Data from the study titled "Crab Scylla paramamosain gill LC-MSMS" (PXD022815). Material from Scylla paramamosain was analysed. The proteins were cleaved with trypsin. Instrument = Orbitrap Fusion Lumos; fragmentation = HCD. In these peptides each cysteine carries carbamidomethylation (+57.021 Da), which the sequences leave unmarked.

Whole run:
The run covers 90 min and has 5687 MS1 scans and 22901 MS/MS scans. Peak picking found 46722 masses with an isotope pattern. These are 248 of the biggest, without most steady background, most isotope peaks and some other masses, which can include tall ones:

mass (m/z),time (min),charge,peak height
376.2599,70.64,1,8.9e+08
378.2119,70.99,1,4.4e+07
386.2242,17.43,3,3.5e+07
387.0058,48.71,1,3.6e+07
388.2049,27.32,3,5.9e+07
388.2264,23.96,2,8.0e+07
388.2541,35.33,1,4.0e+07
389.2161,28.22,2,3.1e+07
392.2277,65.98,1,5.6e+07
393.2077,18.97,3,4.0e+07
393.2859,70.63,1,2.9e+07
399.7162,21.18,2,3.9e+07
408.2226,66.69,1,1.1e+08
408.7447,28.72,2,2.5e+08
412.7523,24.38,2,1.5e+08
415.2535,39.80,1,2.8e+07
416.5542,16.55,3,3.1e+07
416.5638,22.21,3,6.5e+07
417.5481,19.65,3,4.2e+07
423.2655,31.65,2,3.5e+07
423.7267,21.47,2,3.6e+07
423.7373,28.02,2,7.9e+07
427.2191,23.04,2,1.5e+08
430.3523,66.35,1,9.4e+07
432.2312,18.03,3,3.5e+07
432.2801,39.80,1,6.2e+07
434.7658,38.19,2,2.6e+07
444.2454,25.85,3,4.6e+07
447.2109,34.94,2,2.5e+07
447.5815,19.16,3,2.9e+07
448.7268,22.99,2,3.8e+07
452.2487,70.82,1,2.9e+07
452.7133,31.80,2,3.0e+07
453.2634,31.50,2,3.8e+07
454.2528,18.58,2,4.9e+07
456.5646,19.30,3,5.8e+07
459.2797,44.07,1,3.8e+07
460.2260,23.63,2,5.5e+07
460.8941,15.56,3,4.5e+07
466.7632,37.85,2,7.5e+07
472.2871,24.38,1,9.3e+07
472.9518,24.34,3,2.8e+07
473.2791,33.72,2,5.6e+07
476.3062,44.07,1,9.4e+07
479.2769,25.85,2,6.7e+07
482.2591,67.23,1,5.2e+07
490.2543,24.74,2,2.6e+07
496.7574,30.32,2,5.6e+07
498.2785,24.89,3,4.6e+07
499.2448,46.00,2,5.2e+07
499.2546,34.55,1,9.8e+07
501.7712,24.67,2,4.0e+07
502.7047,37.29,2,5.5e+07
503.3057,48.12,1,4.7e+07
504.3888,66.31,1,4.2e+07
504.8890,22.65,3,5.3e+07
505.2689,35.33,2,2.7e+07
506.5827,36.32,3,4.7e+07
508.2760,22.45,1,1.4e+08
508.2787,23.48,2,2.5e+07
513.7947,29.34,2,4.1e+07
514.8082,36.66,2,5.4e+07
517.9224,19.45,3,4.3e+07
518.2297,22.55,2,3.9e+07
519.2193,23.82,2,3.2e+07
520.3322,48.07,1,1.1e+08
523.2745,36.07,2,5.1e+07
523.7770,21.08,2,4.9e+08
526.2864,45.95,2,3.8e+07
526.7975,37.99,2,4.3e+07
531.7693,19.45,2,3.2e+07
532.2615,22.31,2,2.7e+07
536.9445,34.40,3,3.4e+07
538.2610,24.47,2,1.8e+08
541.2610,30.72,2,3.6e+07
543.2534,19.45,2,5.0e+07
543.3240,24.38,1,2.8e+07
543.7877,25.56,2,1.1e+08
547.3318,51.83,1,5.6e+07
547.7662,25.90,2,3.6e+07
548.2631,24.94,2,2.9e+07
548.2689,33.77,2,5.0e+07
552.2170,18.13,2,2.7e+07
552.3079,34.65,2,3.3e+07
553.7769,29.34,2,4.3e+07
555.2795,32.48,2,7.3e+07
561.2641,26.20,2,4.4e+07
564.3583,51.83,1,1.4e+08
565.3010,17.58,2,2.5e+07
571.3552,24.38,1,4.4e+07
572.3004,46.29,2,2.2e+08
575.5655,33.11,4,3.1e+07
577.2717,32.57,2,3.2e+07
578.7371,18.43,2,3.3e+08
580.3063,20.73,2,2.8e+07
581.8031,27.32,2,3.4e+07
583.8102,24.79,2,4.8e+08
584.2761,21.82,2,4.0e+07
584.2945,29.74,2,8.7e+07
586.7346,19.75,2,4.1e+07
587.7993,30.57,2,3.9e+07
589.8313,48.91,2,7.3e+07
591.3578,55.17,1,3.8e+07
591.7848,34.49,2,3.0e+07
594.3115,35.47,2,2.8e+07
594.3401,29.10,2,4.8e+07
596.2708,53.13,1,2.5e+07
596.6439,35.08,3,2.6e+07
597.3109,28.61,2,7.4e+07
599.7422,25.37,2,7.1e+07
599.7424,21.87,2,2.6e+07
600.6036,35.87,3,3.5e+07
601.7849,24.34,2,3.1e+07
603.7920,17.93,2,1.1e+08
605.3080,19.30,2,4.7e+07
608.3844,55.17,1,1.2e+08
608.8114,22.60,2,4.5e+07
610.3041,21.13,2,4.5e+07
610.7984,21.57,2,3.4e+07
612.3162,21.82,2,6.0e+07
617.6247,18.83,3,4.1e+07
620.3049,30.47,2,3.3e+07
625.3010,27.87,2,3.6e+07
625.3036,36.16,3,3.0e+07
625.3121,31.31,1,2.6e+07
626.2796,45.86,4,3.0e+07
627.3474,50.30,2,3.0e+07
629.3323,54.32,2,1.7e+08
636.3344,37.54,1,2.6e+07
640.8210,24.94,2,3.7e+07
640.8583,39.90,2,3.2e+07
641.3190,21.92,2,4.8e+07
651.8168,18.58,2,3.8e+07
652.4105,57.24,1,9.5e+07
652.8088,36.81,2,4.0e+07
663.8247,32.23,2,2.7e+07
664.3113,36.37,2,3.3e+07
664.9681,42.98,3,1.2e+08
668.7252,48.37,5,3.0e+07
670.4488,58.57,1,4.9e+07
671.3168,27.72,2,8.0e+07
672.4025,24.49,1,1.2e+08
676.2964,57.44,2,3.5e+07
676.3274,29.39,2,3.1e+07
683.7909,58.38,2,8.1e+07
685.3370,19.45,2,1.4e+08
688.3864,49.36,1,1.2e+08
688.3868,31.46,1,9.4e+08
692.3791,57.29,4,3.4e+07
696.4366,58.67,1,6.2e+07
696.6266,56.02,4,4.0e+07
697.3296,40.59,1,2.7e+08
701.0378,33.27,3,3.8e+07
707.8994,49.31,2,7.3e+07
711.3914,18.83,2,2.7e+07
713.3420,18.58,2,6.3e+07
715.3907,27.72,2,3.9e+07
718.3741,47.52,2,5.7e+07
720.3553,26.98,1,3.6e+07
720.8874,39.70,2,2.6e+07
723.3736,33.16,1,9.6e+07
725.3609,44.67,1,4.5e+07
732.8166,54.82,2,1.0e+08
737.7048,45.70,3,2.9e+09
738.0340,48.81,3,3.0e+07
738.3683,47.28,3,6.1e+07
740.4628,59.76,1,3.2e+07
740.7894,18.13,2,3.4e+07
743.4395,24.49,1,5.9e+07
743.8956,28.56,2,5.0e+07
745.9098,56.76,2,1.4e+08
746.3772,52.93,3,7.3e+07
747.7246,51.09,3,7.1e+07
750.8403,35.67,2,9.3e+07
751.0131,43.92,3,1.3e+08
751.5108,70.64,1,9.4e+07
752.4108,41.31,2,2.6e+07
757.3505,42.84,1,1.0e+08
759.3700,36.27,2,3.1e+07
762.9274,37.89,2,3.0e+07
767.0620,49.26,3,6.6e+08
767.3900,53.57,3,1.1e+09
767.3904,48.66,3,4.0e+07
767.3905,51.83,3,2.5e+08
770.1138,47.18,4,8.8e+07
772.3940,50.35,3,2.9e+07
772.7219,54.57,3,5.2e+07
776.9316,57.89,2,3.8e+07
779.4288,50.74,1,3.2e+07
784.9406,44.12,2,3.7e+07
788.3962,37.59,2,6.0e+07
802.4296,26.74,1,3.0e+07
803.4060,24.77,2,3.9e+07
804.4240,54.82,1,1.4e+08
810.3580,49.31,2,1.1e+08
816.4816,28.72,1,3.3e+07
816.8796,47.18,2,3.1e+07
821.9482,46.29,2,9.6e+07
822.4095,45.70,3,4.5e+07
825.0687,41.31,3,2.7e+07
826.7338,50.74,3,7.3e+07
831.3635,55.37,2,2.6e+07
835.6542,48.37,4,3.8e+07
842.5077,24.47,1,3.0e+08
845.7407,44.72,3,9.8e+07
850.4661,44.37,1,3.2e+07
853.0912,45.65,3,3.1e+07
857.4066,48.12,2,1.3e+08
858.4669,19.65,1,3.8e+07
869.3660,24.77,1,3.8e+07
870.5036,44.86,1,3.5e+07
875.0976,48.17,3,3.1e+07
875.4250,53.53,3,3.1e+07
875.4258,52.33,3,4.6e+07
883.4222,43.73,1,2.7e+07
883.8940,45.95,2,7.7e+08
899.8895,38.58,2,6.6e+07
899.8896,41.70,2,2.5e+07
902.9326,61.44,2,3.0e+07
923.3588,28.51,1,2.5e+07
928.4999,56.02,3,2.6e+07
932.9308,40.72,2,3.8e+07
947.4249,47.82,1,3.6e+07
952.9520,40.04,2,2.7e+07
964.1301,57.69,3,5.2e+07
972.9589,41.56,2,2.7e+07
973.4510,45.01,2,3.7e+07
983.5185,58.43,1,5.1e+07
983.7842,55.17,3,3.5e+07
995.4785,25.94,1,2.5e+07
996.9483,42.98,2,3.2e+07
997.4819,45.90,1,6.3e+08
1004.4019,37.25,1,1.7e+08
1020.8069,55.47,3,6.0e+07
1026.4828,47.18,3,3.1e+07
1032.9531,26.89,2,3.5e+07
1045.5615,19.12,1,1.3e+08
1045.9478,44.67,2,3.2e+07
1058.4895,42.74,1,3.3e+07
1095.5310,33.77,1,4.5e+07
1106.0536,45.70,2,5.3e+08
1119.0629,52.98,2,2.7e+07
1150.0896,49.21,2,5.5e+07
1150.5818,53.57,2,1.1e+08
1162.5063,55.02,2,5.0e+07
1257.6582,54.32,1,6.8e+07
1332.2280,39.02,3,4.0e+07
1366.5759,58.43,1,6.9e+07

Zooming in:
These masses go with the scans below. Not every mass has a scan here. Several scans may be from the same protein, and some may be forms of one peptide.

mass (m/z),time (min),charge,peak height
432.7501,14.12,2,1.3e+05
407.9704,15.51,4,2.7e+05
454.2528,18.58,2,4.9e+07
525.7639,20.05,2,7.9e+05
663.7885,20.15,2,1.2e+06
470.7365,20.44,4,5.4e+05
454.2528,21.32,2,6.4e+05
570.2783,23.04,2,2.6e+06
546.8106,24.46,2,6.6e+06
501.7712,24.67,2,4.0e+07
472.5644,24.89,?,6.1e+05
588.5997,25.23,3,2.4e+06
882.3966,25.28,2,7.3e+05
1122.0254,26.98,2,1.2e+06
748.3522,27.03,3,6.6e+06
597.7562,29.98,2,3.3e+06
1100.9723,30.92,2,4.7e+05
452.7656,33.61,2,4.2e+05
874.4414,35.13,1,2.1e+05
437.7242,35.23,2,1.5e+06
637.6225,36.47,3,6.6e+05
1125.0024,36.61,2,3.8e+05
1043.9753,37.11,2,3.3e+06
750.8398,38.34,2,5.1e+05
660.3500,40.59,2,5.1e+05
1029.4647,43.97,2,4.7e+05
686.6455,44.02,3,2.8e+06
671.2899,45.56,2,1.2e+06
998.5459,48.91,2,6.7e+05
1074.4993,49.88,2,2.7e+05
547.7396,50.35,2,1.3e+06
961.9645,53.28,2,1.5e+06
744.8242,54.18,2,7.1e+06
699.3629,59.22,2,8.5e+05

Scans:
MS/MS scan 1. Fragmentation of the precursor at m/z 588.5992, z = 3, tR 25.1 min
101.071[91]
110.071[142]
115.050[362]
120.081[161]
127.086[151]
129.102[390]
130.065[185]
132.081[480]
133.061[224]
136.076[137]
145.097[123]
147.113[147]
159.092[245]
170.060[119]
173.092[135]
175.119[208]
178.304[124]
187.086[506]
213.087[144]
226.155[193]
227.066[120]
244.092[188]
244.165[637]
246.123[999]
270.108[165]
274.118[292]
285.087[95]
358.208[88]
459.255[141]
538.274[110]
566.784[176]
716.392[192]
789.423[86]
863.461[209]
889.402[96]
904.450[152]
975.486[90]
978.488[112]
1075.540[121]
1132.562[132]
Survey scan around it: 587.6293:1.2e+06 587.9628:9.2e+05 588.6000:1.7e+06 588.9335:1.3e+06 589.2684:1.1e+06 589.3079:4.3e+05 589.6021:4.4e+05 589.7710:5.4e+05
Ranking:
1. SWDQDGPDFKETNPK | 0.98
Source protein: C-type lectin (SpCTL, A0A181C4W2)
Fragment assignments: 246.123: a2+ | 244.165: y2+ | 129.102: y1-H2O+ | 274.118: b2+ | 159.092: imm W | 863.461: y7+ | 226.155: y2-H2O+ | 716.392: y6+ | 244.092: internal DQ | 566.784: y10++ | 270.108: internal DGP | 120.081: imm F | 147.113: y1+ | 213.087: internal PD | 459.255: y4+ | 1132.562: y10+ | 1075.540: y9+ | 978.488: y8+ | 538.274: y9++ | 101.071: imm Q | 358.208: y3+

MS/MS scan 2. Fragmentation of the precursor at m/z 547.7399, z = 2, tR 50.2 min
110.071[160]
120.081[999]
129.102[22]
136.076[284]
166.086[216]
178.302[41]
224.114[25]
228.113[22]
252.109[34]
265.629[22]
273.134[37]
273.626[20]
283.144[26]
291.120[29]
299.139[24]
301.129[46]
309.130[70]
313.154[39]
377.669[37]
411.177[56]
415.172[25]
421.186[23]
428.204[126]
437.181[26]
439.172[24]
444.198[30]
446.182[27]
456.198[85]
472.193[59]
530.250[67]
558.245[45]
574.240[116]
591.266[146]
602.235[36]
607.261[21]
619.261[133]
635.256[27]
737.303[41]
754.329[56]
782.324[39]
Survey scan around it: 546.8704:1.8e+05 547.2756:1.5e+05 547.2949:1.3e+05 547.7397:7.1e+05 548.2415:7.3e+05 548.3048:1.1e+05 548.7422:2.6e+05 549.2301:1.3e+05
Ranking:
1. FGNHYYFF | 0.95
Source protein: C-type lectin (SpCTL, A0A181C4W2)
Fragment assignments: 120.081: imm F | 136.076: imm Y | 166.086: y1+ | 110.071: imm H | 591.266: a5+ | 619.261: b5+ | 428.204: a4+ | 456.198: b4+ | 309.130: internal GNH | 472.193: internal GNHY | 754.329: a6+ | 301.129: b3-H2O+ | 782.324: b6+ | 313.154: y2+ | 602.235: b5-NH3+ | 252.109: internal NH | 437.181: y6-NH3++ | 224.114: internal NH-CO | 415.172: internal NHY | 439.172: b4-NH3+

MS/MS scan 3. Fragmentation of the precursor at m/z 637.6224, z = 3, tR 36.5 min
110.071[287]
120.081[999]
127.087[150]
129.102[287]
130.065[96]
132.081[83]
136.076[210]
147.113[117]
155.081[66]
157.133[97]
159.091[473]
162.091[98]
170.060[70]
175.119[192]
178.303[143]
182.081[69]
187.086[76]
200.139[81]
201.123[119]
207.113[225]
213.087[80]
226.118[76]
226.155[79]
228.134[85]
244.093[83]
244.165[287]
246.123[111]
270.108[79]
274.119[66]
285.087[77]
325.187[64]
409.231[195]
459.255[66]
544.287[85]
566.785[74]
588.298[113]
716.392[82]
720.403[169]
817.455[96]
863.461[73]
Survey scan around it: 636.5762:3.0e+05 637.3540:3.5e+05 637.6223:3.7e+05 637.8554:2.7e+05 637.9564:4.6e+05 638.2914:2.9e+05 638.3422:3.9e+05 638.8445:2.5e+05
Relative to scan 1, this peptide measures about 147.07 Da heavier. Recurring here: that scan's y1+, y2+, y4+, y6+, y7+ and y10++.
Ranking:
1. FSWDQDGPDFKETNPK | 0.90
Source protein: C-type lectin (SpCTL, A0A181C4W2)
Fragment assignments: 120.081: imm F | 159.091: imm W | 129.102: y1-H2O+ | 244.165: y2+ | 207.113: a2+ | 127.087: internal GP-CO | 147.113: y1+ | 588.298: y5+ | 246.123: internal SW-CO | 244.093: internal DQ | 716.392: y6+ | 213.087: internal PD | 226.155: y2-H2O+ | 270.108: internal DGP | 566.785: y10++ | 863.461: y7+ | 459.255: y4+ | 155.081: internal GP | 274.119: internal SW

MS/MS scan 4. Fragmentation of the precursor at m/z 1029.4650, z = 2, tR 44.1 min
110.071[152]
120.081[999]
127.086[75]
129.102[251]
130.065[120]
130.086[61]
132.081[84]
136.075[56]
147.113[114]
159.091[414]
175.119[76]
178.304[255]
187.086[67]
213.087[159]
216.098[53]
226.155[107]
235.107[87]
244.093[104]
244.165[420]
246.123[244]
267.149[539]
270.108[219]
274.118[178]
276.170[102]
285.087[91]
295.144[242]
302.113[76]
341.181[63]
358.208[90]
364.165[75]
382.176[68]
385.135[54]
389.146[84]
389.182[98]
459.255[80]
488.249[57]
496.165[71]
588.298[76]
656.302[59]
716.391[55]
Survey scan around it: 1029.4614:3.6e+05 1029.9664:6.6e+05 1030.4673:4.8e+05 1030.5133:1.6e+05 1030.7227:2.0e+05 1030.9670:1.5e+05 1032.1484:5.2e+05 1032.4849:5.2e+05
Compared with scan 3, the neutral mass is about 147.07 Da heavier. The peaks in common include that scan's y1+, y2+, y4+, y5+ and y6+.
Ranking:
1. FFSWDQDGPDFKETNPK | 0.99
Source protein: C-type lectin (SpCTL, A0A181C4W2)
Fragment assignments: 120.081: imm F | 267.149: a2+ | 244.165: y2+ | 159.091: imm W | 129.102: y1-H2O+ | 246.123: internal SW-CO | 295.144: b2+ | 270.108: internal DGP | 274.118: internal SW | 213.087: internal PD | 147.113: y1+ | 226.155: y2-H2O+ | 244.093: internal DQ | 276.170: internal FK | 358.208: y3+ | 235.107: internal FS | 389.146: internal SWD | 459.255: y4+ | 588.298: y5+ | 302.113: internal WD | 364.165: b3-H2O+ | 382.176: b3+ | 341.181: y3-NH3+ | 130.086: y1-NH3+ | 488.249: internal PDFK | 716.391: y6+ | 385.135: internal DGPD | 216.098: internal TN

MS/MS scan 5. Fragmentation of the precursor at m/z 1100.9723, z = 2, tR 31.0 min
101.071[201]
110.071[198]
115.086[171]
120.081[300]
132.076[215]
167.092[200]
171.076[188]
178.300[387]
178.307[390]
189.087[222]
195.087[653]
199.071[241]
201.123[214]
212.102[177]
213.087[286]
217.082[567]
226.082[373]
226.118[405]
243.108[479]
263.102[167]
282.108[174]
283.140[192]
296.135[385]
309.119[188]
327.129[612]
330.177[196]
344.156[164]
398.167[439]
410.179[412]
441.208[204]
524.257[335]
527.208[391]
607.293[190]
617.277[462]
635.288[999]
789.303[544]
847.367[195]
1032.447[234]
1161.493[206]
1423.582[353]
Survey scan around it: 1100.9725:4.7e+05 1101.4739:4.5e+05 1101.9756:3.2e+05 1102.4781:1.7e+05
Ranking:
1. GHTGGPQPDNAEFDINQTSES | 0.90
Source protein: C-type lectin (SpCTL, A0A181C4W2)
Fragment assignments: 635.288: b7+ | 195.087: b2+ | 327.129: internal PDN | 217.082: y2-H2O+ | 243.108: internal NQ | 617.277: b7-H2O+ | 398.167: internal PDNA | 410.179: b5+ | 226.118: internal PQ | 527.208: internal PDNAE | 296.135: b3+ | 1423.582: b14+ | 120.081: imm F | 213.087: internal PD | 1032.447: b11+ | 189.087: internal TS | 1161.493: b12+ | 101.071: imm Q | 167.092: a2+ | 110.071: imm H | 847.367: b9+ | 283.140: internal GPQ | 607.293: a7+ | 171.076: internal TS-H2O | 212.102: internal GGP | 263.102: internal FD | 344.156: internal NQT

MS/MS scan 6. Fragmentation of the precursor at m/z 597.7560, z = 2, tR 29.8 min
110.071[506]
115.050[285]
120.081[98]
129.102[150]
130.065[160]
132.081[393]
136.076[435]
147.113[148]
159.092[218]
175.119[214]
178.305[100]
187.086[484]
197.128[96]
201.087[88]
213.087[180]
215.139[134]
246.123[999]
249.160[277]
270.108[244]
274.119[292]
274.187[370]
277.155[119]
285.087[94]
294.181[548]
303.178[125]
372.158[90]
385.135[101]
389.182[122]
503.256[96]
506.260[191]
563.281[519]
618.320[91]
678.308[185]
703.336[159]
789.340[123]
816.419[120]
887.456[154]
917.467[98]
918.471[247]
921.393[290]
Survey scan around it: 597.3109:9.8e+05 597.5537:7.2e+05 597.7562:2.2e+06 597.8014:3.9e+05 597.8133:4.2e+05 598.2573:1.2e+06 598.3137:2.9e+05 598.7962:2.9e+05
Relative to scan 1, this peptide measures about 569.28 Da lighter. The peaks in common include scan 1's b2+ and y1+. Moved by the same mass: that scan's y7+ to 294.181 (y2+ here), y9+ to 506.260 (y4+ here), y10+ to 563.281 (y5+ here).
Ranking:
1. SWDQDGPDFK | 0.99
Source protein: C-type lectin (SpCTL, A0A181C4W2)
Fragment assignments: 246.123: a2+ | 294.181: y2+ | 563.281: y5+ | 274.119: b2+ | 921.393: y8+ | 270.108: internal DGP | 159.092: imm W | 506.260: y4+ | 678.308: y6+ | 129.102: y1-H2O+ | 147.113: y1+ | 789.340: y7-NH3+ | 277.155: y2-NH3+ | 385.135: internal DGPD | 120.081: imm F

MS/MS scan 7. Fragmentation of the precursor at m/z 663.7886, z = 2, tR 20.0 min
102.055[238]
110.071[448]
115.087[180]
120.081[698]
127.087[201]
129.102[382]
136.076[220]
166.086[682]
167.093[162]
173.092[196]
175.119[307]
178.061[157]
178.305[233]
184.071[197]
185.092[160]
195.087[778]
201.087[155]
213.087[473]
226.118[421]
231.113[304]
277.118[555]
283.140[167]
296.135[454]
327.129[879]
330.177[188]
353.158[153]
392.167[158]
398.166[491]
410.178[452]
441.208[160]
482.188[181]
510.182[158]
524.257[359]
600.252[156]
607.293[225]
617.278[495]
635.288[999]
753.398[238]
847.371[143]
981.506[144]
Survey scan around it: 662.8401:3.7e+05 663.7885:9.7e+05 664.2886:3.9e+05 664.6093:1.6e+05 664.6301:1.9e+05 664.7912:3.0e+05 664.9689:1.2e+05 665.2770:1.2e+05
Against scan 5, this peptide measures about 874.37 Da lighter. Shared peaks include scan 5's b2+, b3+, b5+, b7+ and b9+.
Ranking:
1. GHTGGPQPDNAEF | 0.99
Source protein: C-type lectin (SpCTL, A0A181C4W2)
Fragment assignments: 635.288: b7+ | 327.129: internal PDN | 195.087: b2+ | 120.081: imm F | 166.086: y1+ | 277.118: y2-H2O+ | 617.278: b7-H2O+ | 398.166: internal PDNA | 213.087: internal PD | 296.135: b3+ | 410.178: b5+ | 110.071: imm H | 226.118: internal PQ | 102.055: imm E | 607.293: a7+ | 173.092: internal AE-CO | 283.140: internal GPQ | 167.093: a2+ | 185.092: internal PD-CO | 392.167: b5-H2O+ | 201.087: internal AE | 353.158: b4+ | 847.371: b9+

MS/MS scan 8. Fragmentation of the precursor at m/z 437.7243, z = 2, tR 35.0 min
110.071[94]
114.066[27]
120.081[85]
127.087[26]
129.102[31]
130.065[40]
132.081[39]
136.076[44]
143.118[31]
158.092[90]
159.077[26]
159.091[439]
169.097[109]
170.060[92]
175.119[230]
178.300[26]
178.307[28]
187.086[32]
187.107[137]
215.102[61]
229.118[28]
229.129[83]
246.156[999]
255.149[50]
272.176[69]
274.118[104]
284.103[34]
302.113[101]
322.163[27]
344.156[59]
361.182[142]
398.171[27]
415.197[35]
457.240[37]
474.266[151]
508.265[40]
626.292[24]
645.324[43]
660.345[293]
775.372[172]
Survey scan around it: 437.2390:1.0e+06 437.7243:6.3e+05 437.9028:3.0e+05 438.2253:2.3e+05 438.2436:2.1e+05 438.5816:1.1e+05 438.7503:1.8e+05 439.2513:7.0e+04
Ranking:
1. VDWLDAR | 0.99
Source protein: C-type lectin (SpCTL, A0A181C4W2)
Fragment assignments: 246.156: y2+ | 159.091: imm W | 660.345: y5+ | 175.119: y1+ | 775.372: y6+ | 474.266: y4+ | 361.182: y3+ | 187.107: a2+ | 274.118: internal DW-CO | 302.113: internal DW | 158.092: y1-NH3+ | 229.129: y2-NH3+ | 215.102: b2+ | 344.156: y3-NH3+ | 457.240: y4-NH3+ | 415.197: internal DWL | 229.118: internal LD | 322.163: y5-NH3++

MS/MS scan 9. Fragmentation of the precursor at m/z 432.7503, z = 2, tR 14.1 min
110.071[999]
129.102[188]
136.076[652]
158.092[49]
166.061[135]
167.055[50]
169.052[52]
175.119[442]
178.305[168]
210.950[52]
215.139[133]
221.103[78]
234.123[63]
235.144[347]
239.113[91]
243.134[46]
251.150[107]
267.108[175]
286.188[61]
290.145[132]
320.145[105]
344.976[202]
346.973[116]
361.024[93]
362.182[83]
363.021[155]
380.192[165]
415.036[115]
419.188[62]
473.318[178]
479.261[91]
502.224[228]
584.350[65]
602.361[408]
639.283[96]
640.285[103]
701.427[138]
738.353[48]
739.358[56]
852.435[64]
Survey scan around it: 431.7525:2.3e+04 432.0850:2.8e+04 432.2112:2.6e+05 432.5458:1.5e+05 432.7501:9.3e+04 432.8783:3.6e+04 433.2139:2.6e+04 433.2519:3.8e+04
Ranking:
1. YVEGLKR | 0.90
Source protein: C-type lectin (SpCTL, A0A181C4W2)
Fragment assignments: 136.076: imm Y | 175.119: y1+ | 602.361: y5+ | 235.144: a2+ | 473.318: y4+ | 701.427: y6+ | 584.350: y5-H2O+ | 286.188: y2-NH3+ | 158.092: y1-NH3+

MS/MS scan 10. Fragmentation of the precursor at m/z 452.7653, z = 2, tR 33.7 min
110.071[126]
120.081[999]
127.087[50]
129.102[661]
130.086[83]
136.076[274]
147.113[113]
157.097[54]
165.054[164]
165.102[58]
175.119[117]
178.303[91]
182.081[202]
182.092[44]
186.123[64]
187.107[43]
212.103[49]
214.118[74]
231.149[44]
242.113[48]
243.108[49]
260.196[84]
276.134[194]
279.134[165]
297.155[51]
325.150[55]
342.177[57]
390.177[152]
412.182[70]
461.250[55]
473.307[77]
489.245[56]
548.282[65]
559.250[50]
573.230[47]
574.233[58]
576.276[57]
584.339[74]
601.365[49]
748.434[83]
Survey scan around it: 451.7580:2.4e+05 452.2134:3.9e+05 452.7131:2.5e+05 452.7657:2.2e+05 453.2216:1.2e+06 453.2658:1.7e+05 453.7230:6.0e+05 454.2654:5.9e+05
Ranking:
1. GVFQNVLK | 0.90
Source protein: Serine proteinase-like protein (O3P69_010878, D6N3A2)
Fragment assignments: 120.081: imm F | 129.102: a2+ | 276.134: internal FQ | 390.177: internal FQN | 147.113: y1+ | 260.196: y2+ | 130.086: y1-NH3+ | 748.434: y6+ | 473.307: y4+ | 214.118: internal NV | 584.339: y5-NH3+ | 186.123: internal NV-CO | 342.177: internal QNV | 489.245: internal VFQN | 157.097: b2+ | 601.365: y5+ | 243.108: internal QN

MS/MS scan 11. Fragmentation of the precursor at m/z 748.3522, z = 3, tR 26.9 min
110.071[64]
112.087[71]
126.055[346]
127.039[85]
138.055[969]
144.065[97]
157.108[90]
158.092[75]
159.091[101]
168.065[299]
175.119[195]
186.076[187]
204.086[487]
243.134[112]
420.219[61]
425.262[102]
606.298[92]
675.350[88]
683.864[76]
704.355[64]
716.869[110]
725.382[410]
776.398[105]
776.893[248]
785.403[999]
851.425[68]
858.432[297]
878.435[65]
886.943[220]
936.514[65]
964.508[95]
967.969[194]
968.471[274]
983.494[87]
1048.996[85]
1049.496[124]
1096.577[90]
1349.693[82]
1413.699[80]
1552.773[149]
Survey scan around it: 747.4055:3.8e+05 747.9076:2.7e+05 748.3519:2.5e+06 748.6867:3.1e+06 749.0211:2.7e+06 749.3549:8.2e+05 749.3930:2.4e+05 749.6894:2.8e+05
Ranking:
1. RN(HexNAc2Hex2Fuc1)ITYIWTSGR | 0.90
Source protein: C-type lectin (SpCTL, A0A181C4W2)
Fragment assignments: 785.403: Y1++ | 138.055: HexNAc fragment oxonium | 204.086: HexNAc oxonium | 168.065: HexNAc-2H2O oxonium | 858.432: Y1+Fuc++ | 968.471: Y3++ isotope | 886.943: Y2++ | 175.119: y1+ | 967.969: Y3++ | 186.076: HexNAc-H2O oxonium | 1049.496: Y4++ isotope | 159.091: imm W | 144.065: HexNAc fragment oxonium | 606.298: y5+ | 1096.577: y9+ | 157.108: y1-H2O+ | 983.494: y8+ | 1048.996: Y4++ | 683.864: Y0++ | 158.092: y1-NH3+ | 112.087: imm R-NH3 | 420.219: y4+

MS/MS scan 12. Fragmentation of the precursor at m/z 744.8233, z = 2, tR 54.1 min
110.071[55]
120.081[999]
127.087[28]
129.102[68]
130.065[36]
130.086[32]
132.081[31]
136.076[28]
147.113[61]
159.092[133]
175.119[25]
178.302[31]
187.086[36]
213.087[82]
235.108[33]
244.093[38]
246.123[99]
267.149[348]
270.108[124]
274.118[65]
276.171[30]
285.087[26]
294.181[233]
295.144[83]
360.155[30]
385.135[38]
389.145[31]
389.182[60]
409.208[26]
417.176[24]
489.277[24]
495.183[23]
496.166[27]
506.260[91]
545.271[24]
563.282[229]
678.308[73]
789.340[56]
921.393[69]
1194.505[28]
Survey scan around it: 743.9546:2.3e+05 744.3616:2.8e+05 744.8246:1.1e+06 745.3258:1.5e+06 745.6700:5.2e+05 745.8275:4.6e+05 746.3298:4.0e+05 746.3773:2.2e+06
Compared with scan 6, this peptide measures about 294.13 Da heavier. The peaks in common include that scan's y1+, y2+, y4+, y5+, y6+ and y8+.
Ranking:
1. FFSWDQDGPDFK | 0.99
Source protein: C-type lectin (SpCTL, A0A181C4W2)
Fragment assignments: 120.081: imm F | 267.149: a2+ | 294.181: y2+ | 563.282: y5+ | 159.092: imm W | 270.108: internal DGP | 246.123: internal SW-CO | 506.260: y4+ | 295.144: b2+ | 213.087: internal PD | 678.308: y6+ | 921.393: y8+ | 129.102: y1-H2O+ | 274.118: internal SW | 147.113: y1+ | 789.340: y7-NH3+ | 244.093: internal DQ | 385.135: internal DGPD | 235.108: internal FS | 130.086: y1-NH3+ | 389.145: internal SWD | 360.155: internal PDF | 276.171: y2-H2O+ | 1194.505: y10+ | 409.208: y3+ | 545.271: y5-H2O+ | 417.176: internal GPDF

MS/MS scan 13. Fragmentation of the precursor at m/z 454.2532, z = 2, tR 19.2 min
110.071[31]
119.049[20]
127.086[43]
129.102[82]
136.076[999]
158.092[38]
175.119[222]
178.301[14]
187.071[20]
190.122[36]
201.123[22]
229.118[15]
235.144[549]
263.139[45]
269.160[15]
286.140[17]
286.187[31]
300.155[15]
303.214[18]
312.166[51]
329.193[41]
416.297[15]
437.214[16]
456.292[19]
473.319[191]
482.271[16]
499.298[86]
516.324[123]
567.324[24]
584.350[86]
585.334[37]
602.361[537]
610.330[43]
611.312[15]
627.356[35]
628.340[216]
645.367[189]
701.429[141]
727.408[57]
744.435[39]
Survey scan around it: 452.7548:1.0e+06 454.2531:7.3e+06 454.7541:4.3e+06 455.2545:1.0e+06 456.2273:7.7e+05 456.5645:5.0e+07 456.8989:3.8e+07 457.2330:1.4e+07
Ranking: no confident match

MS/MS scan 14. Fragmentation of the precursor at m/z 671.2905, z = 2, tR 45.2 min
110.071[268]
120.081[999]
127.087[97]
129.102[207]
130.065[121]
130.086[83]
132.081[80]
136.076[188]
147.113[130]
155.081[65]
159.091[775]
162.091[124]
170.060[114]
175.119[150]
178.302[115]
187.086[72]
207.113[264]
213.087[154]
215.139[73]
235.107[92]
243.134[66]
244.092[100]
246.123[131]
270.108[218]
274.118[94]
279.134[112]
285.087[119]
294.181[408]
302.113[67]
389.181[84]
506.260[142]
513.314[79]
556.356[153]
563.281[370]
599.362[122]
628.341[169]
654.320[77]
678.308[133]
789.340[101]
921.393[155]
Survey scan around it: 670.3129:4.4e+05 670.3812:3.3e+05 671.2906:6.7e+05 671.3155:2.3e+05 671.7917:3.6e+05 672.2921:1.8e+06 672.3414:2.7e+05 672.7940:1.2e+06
Compared with scan 12, this peptide measures about 147.07 Da lighter. Recurring here: scan 12's y1+, y2+, y4+, y5+, y6+ and y8+.
Ranking:
1. FSWDQDGPDFK | 0.99
Source protein: C-type lectin (SpCTL, A0A181C4W2)
Fragment assignments: 120.081: imm F | 159.091: imm W | 294.181: y2+ | 563.281: y5+ | 207.113: a2+ | 270.108: internal DGP | 129.102: y1-H2O+ | 921.393: y8+ | 213.087: internal PD | 506.260: y4+ | 678.308: y6+ | 246.123: internal SW-CO | 147.113: y1+ | 789.340: y7-NH3+ | 244.092: internal DQ | 127.087: internal GP-CO | 274.118: internal SW | 235.107: b2+ | 130.086: y1-NH3+ | 302.113: internal WD | 155.081: internal GP

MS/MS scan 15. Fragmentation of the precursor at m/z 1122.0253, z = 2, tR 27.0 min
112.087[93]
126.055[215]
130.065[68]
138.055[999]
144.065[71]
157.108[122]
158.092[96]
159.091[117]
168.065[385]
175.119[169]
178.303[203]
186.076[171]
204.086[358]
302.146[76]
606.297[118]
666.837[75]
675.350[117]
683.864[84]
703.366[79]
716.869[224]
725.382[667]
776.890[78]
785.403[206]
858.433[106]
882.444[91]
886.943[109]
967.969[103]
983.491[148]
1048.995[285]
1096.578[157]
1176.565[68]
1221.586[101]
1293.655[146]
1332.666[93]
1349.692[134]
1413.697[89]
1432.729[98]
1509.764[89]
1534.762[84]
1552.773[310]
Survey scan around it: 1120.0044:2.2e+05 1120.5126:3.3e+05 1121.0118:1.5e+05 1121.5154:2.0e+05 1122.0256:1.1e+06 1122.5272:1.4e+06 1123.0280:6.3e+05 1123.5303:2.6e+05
Ranking:
1. RN(HexNAc2Hex2Fuc1)ITYIWTSGR | 0.90
Source protein: C-type lectin (SpCTL, A0A181C4W2)
Fragment assignments: 138.055: HexNAc fragment oxonium | 168.065: HexNAc-2H2O oxonium | 204.086: HexNAc oxonium | 1048.995: Y4++ | 785.403: Y1++ | 186.076: HexNAc-H2O oxonium | 175.119: y1+ | 1096.578: y9+ | 983.491: y8+ | 157.108: y1-H2O+ | 606.297: y5+ | 159.091: imm W | 886.943: Y2++ | 858.433: Y1+Fuc++ | 967.969: Y3++ | 158.092: y1-NH3+ | 112.087: imm R-NH3 | 882.444: y7+ | 683.864: Y0++ | 302.146: y3-NH3+ | 144.065: HexNAc fragment oxonium

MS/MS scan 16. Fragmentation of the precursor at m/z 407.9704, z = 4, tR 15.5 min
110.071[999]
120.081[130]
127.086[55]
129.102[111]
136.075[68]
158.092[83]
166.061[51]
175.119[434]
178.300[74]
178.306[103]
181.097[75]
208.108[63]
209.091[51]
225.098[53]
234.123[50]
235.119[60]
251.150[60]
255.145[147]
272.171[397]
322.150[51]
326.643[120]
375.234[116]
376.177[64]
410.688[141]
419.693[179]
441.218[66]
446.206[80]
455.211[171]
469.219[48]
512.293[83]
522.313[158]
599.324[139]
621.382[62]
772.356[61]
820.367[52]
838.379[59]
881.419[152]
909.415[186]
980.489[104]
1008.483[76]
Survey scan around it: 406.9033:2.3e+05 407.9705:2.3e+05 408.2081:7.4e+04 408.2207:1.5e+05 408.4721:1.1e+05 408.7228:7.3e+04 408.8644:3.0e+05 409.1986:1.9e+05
Ranking:
1. HQDRDVSAVVIHPR | 0.99
Source protein: Serine proteinase-like protein (O3P69_010878, D6N3A2)
Fragment assignments: 110.071: imm H | 175.119: y1+ | 272.171: y2+ | 909.415: b8+ | 419.693: b7++ | 455.211: b8++ | 522.313: y4+ | 881.419: a8+ | 255.145: y2-NH3+ | 410.688: b7-H2O++ | 326.643: b5++ | 980.489: a9+ | 158.092: y1-NH3+ | 446.206: b8-H2O++ | 1008.483: b9+ | 376.177: b6++ | 621.382: y5+ | 251.150: internal IH | 235.119: internal HP | 838.379: b7+ | 820.367: b7-H2O+

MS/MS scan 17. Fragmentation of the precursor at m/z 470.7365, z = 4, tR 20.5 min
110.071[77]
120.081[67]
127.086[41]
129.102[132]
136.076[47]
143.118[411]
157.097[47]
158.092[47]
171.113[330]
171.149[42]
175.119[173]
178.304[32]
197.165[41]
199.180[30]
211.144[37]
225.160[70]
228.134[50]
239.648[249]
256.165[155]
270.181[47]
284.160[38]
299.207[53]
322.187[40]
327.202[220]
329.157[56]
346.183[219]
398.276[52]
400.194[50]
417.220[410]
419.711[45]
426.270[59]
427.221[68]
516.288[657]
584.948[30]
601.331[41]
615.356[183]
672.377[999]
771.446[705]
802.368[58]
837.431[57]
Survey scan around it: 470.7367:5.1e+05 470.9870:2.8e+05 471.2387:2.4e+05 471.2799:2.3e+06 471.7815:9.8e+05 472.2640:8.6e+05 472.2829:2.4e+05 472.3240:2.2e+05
Ranking: no reliable match

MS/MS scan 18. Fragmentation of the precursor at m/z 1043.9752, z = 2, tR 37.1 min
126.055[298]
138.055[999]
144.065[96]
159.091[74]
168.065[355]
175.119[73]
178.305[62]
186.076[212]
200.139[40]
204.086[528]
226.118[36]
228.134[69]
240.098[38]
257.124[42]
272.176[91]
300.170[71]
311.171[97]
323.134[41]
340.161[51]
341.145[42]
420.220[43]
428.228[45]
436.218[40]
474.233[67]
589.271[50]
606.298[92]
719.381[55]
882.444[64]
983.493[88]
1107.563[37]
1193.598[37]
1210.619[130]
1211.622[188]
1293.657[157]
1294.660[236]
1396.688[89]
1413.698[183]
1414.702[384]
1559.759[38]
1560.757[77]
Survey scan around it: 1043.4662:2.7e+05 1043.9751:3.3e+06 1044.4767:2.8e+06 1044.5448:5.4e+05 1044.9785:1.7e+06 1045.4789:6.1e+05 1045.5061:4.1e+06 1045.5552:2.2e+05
Ranking:
1. N(HexNAc2Hex2Fuc1)ITYIWTSGR | 0.90
Source protein: C-type lectin (SpCTL, A0A181C4W2)
Fragment assignments: 138.055: HexNAc fragment oxonium | 204.086: HexNAc oxonium | 168.065: HexNAc-2H2O oxonium | 186.076: HexNAc-H2O oxonium | 1211.622: Y0+ isotope | 1413.698: Y1+ | 1210.619: Y0+ | 311.171: b3-H2O+ | 144.065: HexNAc fragment oxonium | 606.298: y5+ | 272.176: internal IW-CO | 983.493: y8+ | 159.091: imm W | 175.119: y1+ | 300.170: internal IW | 228.134: b2+ | 474.233: b4-H2O+ | 882.444: y7+ | 719.381: y6+ | 589.271: y5-NH3+ | 420.220: y4+ | 200.139: a2+ | 1559.759: Y1+Fuc+

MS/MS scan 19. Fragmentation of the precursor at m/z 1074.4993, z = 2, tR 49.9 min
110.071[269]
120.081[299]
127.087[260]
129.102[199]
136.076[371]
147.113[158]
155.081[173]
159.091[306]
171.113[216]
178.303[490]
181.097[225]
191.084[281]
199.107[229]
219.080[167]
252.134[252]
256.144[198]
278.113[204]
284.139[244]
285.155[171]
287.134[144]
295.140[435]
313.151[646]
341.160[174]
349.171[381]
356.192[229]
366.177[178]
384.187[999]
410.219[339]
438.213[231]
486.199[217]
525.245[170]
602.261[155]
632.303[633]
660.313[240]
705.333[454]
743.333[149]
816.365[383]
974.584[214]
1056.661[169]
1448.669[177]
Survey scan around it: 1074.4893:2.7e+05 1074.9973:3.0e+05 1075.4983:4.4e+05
Ranking:
1. M(ox)APTNAVPPGWSYQPWSDK | 0.65
Source protein: C-type lectin (SpCTL, A0A181C4W2), if the peptide is right
Fragment assignments: 384.187: internal APTN | 313.151: internal PTN | 632.303: y5+ | 295.140: internal PTN-H2O | 349.171: y3+ | 136.076: imm Y | 159.091: imm W | 191.084: a2+ | 252.134: b3-CH4SO+ | 438.213: internal PPGW | 486.199: internal PWSD | 129.102: y1-H2O+ | 341.160: internal PGW | 155.081: b2-CH4SO+ | 285.155: internal NAV | 525.245: internal PPGWS | 219.080: b2+ | 147.113: y1+ | 602.261: b6+ | 743.333: y6-NH3+ | 287.134: internal TNA

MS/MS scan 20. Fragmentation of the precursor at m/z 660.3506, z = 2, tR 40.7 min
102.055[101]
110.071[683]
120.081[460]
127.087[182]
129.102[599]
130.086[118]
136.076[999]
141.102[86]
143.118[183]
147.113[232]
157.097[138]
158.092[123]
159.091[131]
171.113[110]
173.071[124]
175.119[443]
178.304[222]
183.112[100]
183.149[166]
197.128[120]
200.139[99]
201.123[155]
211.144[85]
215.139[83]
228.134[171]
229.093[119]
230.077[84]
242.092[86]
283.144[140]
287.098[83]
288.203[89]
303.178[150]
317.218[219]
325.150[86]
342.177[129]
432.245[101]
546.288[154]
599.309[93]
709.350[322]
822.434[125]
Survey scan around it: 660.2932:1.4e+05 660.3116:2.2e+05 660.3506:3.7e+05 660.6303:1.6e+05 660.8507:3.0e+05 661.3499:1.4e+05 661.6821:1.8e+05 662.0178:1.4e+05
Ranking:
1. GVLNNLYNDGIK | 0.99
Source protein: C-type lectin (SpCTL, A0A181C4W2)
Fragment assignments: 136.076: imm Y | 129.102: a2+ | 709.350: y6+ | 147.113: y1+ | 317.218: y3+ | 546.288: y5+ | 157.097: b2+ | 342.177: internal LNN | 822.434: y7+ | 130.086: y1-NH3+ | 432.245: y4+ | 287.098: internal NDG

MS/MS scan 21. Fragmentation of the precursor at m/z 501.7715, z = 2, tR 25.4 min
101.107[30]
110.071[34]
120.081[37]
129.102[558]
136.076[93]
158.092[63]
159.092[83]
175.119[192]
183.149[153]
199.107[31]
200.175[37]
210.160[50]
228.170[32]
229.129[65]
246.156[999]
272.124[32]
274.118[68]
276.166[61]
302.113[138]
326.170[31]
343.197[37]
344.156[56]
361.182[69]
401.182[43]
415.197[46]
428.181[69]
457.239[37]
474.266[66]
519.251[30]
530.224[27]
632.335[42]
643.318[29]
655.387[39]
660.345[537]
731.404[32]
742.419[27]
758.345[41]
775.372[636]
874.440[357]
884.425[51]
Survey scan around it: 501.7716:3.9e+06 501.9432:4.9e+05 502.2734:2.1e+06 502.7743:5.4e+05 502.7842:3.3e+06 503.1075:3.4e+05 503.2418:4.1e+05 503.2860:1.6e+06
Against scan 8, this peptide measures about 128.09 Da heavier. Recurring here: that scan's y1+, y2+, y3+, y4+, y5+ and y6+. Moved by the same mass: scan 8's b2+ to 343.197 (b3+ here).
Ranking:
1. KVDWLDAR | 0.99
Source protein: C-type lectin (SpCTL, A0A181C4W2)
Fragment assignments: 246.156: y2+ | 775.372: y6+ | 660.345: y5+ | 874.440: y7+ | 175.119: y1+ | 302.113: internal DW | 159.092: imm W | 361.182: y3+ | 274.118: internal DW-CO | 474.266: y4+ | 229.129: y2-NH3+ | 158.092: y1-NH3+ | 344.156: y3-NH3+ | 210.160: b2-H2O+ | 415.197: internal DWL | 401.182: internal VDW | 758.345: y6-NH3+ | 200.175: a2+ | 457.239: y4-NH3+ | 343.197: b3+ | 228.170: b2+ | 326.170: b3-NH3+ | 101.107: a1+ | 643.318: y5-NH3+ | 530.224: internal DWLD

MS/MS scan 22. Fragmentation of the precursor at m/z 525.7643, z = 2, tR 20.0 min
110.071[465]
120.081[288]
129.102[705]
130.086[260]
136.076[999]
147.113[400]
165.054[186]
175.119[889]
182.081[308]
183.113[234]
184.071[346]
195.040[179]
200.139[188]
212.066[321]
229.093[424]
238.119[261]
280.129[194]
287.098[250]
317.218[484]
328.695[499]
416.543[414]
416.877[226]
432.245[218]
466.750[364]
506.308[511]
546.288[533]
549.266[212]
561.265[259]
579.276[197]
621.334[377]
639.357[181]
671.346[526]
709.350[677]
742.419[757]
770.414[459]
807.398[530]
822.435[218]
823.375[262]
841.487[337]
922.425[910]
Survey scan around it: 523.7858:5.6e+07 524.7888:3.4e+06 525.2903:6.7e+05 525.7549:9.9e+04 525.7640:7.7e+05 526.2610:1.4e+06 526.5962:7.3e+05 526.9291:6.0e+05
Against scan 20, the neutral mass is about 269.17 Da lighter. The peaks in common include that scan's y1+, y3+, y4+, y5+, y6+ and y7+.
Ranking:
1. NNLYNDGIK | 0.99
Source protein: C-type lectin (SpCTL, A0A181C4W2)
Fragment assignments: 136.076: imm Y | 129.102: y1-H2O+ | 709.350: y6+ | 546.288: y5+ | 317.218: y3+ | 229.093: b2+ | 147.113: y1+ | 212.066: b2-NH3+ | 130.086: y1-NH3+ | 287.098: internal NDG | 432.245: y4+ | 822.435: y7+

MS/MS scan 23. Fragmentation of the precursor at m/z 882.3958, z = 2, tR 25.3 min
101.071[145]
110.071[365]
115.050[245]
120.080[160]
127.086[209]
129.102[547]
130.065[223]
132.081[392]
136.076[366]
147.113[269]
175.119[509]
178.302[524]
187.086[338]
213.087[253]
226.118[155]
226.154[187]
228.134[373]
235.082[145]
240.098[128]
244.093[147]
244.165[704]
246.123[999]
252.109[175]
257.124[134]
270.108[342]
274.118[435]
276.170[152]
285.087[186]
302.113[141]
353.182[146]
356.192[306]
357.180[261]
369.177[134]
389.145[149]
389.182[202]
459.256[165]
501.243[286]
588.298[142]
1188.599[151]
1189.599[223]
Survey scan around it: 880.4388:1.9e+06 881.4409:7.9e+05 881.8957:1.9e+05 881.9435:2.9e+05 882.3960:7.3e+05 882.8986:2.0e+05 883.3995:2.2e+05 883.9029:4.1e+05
Same neutral mass as scan 1, in a different charge state and at about the same time. The peaks in common include scan 1's b2+, y1+, y2+ and y4+.
Ranking:
1. SWDQDGPDFKETNPK | 0.90
Source protein: C-type lectin (SpCTL, A0A181C4W2)
Fragment assignments: 246.123: a2+ | 244.165: y2+ | 129.102: y1-H2O+ | 274.118: b2+ | 270.108: internal DGP | 147.113: y1+ | 226.154: y2-H2O+ | 459.256: y4+ | 120.080: imm F | 389.145: b3+ | 101.071: imm Q | 588.298: y5+

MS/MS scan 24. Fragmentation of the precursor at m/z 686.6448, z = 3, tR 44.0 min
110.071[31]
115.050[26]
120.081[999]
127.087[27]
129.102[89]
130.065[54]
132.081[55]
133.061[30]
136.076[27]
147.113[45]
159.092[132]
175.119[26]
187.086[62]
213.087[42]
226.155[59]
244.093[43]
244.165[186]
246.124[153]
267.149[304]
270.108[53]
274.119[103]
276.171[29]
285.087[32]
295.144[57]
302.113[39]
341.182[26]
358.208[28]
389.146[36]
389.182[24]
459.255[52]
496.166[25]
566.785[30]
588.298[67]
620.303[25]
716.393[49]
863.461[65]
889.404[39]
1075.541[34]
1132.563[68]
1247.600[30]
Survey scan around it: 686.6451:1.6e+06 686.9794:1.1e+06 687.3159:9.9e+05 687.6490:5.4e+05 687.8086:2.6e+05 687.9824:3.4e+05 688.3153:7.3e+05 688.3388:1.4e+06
Same neutral mass as scan 4, at another charge and at about the same time. Shared peaks include that scan's b2+, y1+, y2+, y3+, y4+, y5+ and y6+.
Ranking:
1. FFSWDQDGPDFKETNPK | 0.99
Source protein: C-type lectin (SpCTL, A0A181C4W2)
Fragment assignments: 120.081: imm F | 267.149: a2+ | 244.165: y2+ | 246.124: internal SW-CO | 159.092: imm W | 274.119: internal SW | 129.102: y1-H2O+ | 1132.563: y10+ | 588.298: y5+ | 863.461: y7+ | 226.155: y2-H2O+ | 295.144: b2+ | 270.108: internal DGP | 459.255: y4+ | 716.393: y6+ | 147.113: y1+ | 244.093: internal DQ | 213.087: internal PD | 302.113: internal WD | 389.146: internal SWD | 1075.541: y9+ | 566.785: y10++ | 1247.600: y11+ | 276.171: internal FK | 358.208: y3+ | 341.182: y3-NH3+

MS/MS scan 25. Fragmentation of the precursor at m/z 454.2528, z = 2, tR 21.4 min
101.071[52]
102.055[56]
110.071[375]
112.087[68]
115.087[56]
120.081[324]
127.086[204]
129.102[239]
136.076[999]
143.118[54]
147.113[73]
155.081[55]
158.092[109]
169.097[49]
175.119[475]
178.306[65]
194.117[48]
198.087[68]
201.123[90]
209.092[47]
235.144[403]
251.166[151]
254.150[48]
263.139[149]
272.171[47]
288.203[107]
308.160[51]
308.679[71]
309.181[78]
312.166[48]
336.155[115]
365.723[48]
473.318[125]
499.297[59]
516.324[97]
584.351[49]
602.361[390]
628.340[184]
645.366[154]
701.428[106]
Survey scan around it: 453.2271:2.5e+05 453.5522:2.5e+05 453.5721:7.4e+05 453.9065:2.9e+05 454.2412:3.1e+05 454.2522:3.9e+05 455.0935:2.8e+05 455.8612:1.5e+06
Compared with scan 9, this peptide measures about 43.00 Da heavier. The peaks in common include that scan's y1+, y4+, y5+ and y6+.
Ranking:
1. (carb)-YVEGLKR | 0.60
2. YVEGLK(carb)R | 0.25
The doubt is over which residue is modified.
Source protein: C-type lectin (SpCTL, A0A181C4W2)
Fragment assignments (best match): 136.076: imm Y | 175.119: y1+ | 602.361: y5+ | 473.318: y4+ | 158.092: y1-NH3+ | 701.428: y6+ | 112.087: imm R-NH3 | 102.055: imm E | 584.351: y5-H2O+

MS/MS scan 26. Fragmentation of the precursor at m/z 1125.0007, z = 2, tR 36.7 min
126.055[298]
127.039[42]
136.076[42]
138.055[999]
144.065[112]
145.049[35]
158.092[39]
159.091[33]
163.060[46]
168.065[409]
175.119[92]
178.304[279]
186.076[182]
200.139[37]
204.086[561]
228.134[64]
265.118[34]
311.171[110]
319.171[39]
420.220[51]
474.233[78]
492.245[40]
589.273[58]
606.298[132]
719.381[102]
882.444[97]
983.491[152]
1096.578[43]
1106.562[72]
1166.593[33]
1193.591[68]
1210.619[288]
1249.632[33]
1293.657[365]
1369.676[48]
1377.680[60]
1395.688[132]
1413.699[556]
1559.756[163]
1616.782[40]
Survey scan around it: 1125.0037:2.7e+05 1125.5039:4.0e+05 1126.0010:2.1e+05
Ranking:
1. N(HexNAc2Hex3Fuc1)ITYIWTSGR | 0.90
Source protein: C-type lectin (SpCTL, A0A181C4W2)
Fragment assignments: 138.055: HexNAc fragment oxonium | 204.086: HexNAc oxonium | 1413.699: Y1+ | 168.065: HexNAc-2H2O oxonium | 1210.619: Y0+ | 186.076: HexNAc-H2O oxonium | 1559.756: Y1+Fuc+ | 983.491: y8+ | 606.298: y5+ | 144.065: HexNAc fragment oxonium | 311.171: b3-H2O+ | 719.381: y6+ | 882.444: y7+ | 175.119: y1+ | 474.233: b4-H2O+ | 228.134: b2+ | 589.273: y5-NH3+ | 420.220: y4+ | 1096.578: y9+ | 136.076: imm Y | 1616.782: Y2+ | 492.245: b4+ | 319.171: y3+ | 158.092: y1-NH3+ | 200.139: a2+ | 265.118: internal TY | 159.091: imm W

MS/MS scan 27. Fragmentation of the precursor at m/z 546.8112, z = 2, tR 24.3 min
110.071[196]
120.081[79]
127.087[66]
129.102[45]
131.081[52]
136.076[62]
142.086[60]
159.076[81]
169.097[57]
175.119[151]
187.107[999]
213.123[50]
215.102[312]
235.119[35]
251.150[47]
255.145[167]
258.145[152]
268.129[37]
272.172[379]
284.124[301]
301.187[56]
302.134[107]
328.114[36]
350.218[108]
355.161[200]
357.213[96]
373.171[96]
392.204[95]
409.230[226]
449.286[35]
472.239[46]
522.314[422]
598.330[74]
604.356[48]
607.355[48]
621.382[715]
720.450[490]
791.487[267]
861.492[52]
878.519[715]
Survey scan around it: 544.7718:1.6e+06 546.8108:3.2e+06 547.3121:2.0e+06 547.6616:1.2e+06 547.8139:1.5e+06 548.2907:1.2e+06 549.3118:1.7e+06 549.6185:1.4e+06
Relative to scan 16, this peptide measures about 536.24 Da lighter. The peaks in common include that scan's y1+, y2+, y4+ and y5+. Moved by the same mass: that scan's b7+ to 302.134 (b3+ here), b8+ to 373.171 (b4+ here), b9+ to 472.239 (b5+ here).
Ranking:
1. DVSAVVIHPR | 0.99
Source protein: Serine proteinase-like protein (O3P69_010878, D6N3A2)
Fragment assignments: 187.107: a2+ | 621.382: y5+ | 878.519: y8+ | 720.450: y6+ | 522.314: y4+ | 272.172: y2+ | 215.102: b2+ | 284.124: b3-H2O+ | 791.487: y7+ | 409.230: y3+ | 355.161: b4-H2O+ | 110.071: imm H | 255.145: y2-NH3+ | 258.145: internal VSA | 175.119: y1+ | 350.218: internal VIH | 302.134: b3+ | 357.213: internal VSAV | 373.171: b4+ | 392.204: y3-NH3+ | 159.076: internal SA | 861.492: y8-NH3+ | 131.081: internal SA-CO | 604.356: y5-NH3+ | 251.150: internal IH | 472.239: b5+ | 235.119: internal HP | 449.286: internal VVIH

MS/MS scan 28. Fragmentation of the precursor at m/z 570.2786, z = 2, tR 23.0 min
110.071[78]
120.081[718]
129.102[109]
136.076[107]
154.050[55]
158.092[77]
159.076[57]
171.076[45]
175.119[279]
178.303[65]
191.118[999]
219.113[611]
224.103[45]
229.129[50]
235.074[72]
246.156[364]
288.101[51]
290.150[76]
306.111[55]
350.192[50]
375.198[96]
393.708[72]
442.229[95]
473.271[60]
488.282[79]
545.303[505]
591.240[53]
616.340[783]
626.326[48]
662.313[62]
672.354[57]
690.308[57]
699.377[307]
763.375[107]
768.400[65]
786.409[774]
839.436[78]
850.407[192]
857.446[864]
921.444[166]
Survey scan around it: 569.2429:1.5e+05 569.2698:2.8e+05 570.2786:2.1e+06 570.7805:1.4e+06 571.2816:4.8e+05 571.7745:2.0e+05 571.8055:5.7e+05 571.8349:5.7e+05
Ranking:
1. AFASM(ox)AGLEAR | 0.99
Source protein: Dipeptidyl peptidase 1 (O3P69_007585, A0AAW0UW75)
Fragment assignments: 191.118: a2+ | 857.446: y9-CH4SO+ | 616.340: y6+ | 786.409: y8-CH4SO+ | 120.081: imm F | 219.113: b2+ | 545.303: y5+ | 246.156: y2+ | 699.377: y7-CH4SO+ | 175.119: y1+ | 850.407: y8+ | 921.444: y9+ | 763.375: y7+ | 375.198: y3+ | 488.282: y4+ | 158.092: y1-NH3+ | 290.150: b3+ | 235.074: internal SM(ox) | 159.076: internal AS | 306.111: internal ASM(ox) | 288.101: internal ASM(ox)-H2O | 229.129: y2-NH3+

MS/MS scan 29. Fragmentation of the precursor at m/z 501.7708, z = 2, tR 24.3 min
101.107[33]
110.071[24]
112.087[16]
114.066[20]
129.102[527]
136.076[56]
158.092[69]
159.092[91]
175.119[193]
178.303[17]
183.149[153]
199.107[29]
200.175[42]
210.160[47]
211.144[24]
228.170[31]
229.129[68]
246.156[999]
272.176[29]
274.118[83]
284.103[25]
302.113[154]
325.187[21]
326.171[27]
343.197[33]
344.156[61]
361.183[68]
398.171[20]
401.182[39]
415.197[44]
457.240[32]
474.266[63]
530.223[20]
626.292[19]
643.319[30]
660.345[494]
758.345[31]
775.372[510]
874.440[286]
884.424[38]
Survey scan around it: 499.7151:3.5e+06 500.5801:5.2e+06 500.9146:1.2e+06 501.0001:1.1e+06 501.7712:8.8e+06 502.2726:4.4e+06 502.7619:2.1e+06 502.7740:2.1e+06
Same precursor as scan 21. Shared peaks include that scan's b3+, y1+, y2+, y3+, y4+, y5+, y6+ and y7+.
Ranking:
1. KVDWLDAR | 0.99
Source protein: C-type lectin (SpCTL, A0A181C4W2)
Fragment assignments: 246.156: y2+ | 775.372: y6+ | 660.345: y5+ | 874.440: y7+ | 175.119: y1+ | 302.113: internal DW | 159.092: imm W | 274.118: internal DW-CO | 158.092: y1-NH3+ | 229.129: y2-NH3+ | 361.183: y3+ | 474.266: y4+ | 344.156: y3-NH3+ | 210.160: b2-H2O+ | 415.197: internal DWL | 200.175: a2+ | 401.182: internal VDW | 101.107: a1+ | 343.197: b3+ | 457.240: y4-NH3+ | 758.345: y6-NH3+ | 228.170: b2+ | 643.319: y5-NH3+ | 326.171: b3-NH3+ | 211.144: b2-NH3+ | 325.187: b3-H2O+ | 530.223: internal DWLD | 112.087: imm R-NH3

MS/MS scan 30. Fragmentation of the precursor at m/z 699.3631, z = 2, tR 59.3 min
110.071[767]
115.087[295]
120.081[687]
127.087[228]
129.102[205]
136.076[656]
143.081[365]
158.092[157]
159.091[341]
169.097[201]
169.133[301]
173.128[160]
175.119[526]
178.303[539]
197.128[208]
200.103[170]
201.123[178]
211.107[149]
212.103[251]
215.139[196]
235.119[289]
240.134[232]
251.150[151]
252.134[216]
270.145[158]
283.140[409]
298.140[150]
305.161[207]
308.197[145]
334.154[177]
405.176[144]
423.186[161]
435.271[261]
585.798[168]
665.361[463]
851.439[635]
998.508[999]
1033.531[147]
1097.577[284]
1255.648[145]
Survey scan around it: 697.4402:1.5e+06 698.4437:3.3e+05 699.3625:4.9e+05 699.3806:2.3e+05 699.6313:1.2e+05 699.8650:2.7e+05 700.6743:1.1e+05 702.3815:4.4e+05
Ranking:
1. AAGTVFWTELFR | 0.99
Source protein: 4Fe-4S ferredoxin-type domain-containing protein (O3P69_010866, A0AAW0THD6)
Fragment assignments: 998.508: y7+ | 120.081: imm F | 851.439: y6+ | 175.119: y1+ | 665.361: y5+ | 283.140: b4-H2O+ | 143.081: b2+ | 159.091: imm W | 115.087: a2+ | 1097.577: y8+ | 435.271: y3+ | 305.161: y2-NH3+ | 201.123: internal TV | 334.154: internal FW | 200.103: b3+ | 173.128: internal TV-CO | 158.092: y1-NH3+ | 1255.648: y10+

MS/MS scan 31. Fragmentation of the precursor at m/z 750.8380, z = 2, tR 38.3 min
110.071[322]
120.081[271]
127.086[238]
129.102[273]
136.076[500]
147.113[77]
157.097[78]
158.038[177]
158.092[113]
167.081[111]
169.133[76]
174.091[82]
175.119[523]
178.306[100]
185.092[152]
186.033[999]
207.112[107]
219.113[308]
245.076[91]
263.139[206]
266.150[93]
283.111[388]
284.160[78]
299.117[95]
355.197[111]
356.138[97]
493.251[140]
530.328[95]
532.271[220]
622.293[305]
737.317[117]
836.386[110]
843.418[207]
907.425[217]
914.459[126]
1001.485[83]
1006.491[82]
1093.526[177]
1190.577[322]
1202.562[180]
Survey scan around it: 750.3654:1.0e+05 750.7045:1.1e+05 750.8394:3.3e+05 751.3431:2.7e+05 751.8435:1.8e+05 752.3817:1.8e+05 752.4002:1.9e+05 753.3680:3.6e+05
Ranking:
1. M(ox)YPSVAVDEFGNR | 0.90
Source protein: Dipeptidyl peptidase 1 (O3P69_007585, A0AAW0UW75)
Fragment assignments: 175.119: y1+ | 136.076: imm Y | 283.111: a2+ | 1190.577: y11+ | 622.293: y5+ | 120.081: imm F | 907.425: y8+ | 1093.526: y10+ | 185.092: internal PS | 493.251: y4+ | 737.317: y6+ | 158.092: y1-NH3+ | 167.081: internal PS-H2O | 355.197: internal PSVA | 836.386: y7+ | 266.150: internal PSV-H2O | 245.076: internal DE | 1006.491: y9+ | 157.097: internal PS-CO | 284.160: internal PSV

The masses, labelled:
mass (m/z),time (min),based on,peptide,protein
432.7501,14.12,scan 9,YVEGLKR,SpCTL
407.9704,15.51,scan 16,HQDRDVSAVVIHPR,Serine proteinase-like protein (D6N3A2)
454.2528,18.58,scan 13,unlabelled,-
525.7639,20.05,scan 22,NNLYNDGIK,SpCTL
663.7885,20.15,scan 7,GHTGGPQPDNAEF,SpCTL
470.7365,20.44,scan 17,unlabelled,-
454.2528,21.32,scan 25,(carb)-YVEGLKR (site uncertain),SpCTL
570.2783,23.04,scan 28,AFASM(ox)AGLEAR,Dipeptidyl peptidase 1 (A0AAW0UW75)
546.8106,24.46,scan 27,DVSAVVIHPR,Serine proteinase-like protein (D6N3A2)
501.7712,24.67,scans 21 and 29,KVDWLDAR,SpCTL
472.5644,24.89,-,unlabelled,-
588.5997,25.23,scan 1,SWDQDGPDFKETNPK,SpCTL
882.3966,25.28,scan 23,SWDQDGPDFKETNPK,SpCTL
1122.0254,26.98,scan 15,RN(HexNAc2Hex2Fuc1)ITYIWTSGR,SpCTL
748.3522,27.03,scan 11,RN(HexNAc2Hex2Fuc1)ITYIWTSGR,SpCTL
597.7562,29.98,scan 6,SWDQDGPDFK,SpCTL
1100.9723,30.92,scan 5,GHTGGPQPDNAEFDINQTSES,SpCTL
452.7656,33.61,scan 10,GVFQNVLK,Serine proteinase-like protein (D6N3A2)
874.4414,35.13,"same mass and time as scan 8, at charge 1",VDWLDAR,SpCTL
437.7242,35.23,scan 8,VDWLDAR,SpCTL
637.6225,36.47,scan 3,FSWDQDGPDFKETNPK,SpCTL
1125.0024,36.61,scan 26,N(HexNAc2Hex3Fuc1)ITYIWTSGR,SpCTL
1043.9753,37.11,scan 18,N(HexNAc2Hex2Fuc1)ITYIWTSGR,SpCTL
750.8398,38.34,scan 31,M(ox)YPSVAVDEFGNR,Dipeptidyl peptidase 1 (A0AAW0UW75)
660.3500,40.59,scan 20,GVLNNLYNDGIK,SpCTL
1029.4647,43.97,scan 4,FFSWDQDGPDFKETNPK,SpCTL
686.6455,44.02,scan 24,FFSWDQDGPDFKETNPK,SpCTL
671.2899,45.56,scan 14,FSWDQDGPDFK,SpCTL
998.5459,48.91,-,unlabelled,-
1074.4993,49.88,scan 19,M(ox)APTNAVPPGWSYQPWSDK (uncertain),"SpCTL, if the peptide is right"
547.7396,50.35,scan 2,FGNHYYFF,SpCTL
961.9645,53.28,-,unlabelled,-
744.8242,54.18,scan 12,FFSWDQDGPDFK,SpCTL
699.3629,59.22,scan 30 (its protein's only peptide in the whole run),AAGTVFWTELFR,4Fe-4S ferredoxin-type domain-containing protein (A0AAW0THD6) (rests on one peptide)

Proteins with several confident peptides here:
- Scans 1, 2, 3, 4, 5, 6, 7, 8, 9, 11, 12, 14, 15, 18, 20, 21, 22, 23, 24, 25, 26 and 29: 16 peptides of C-type lectin (SpCTL, A0A181C4W2). These scans cover residues 41-63, 71-78, 107-117, 166-186, 189-200 and 223-229 of its 257 residues. Scan 19 may belong here too.
- Scans 10, 16 and 27: 3 peptides of Serine proteinase-like protein (O3P69_010878, D6N3A2). These scans cover residues 181-194 and 251-258 of its 369 residues.
- Scans 28 and 31: 2 peptides of Dipeptidyl peptidase 1 (O3P69_007585, A0AAW0UW75). These scans cover residues 36-48 and 222-232 of its 423 residues.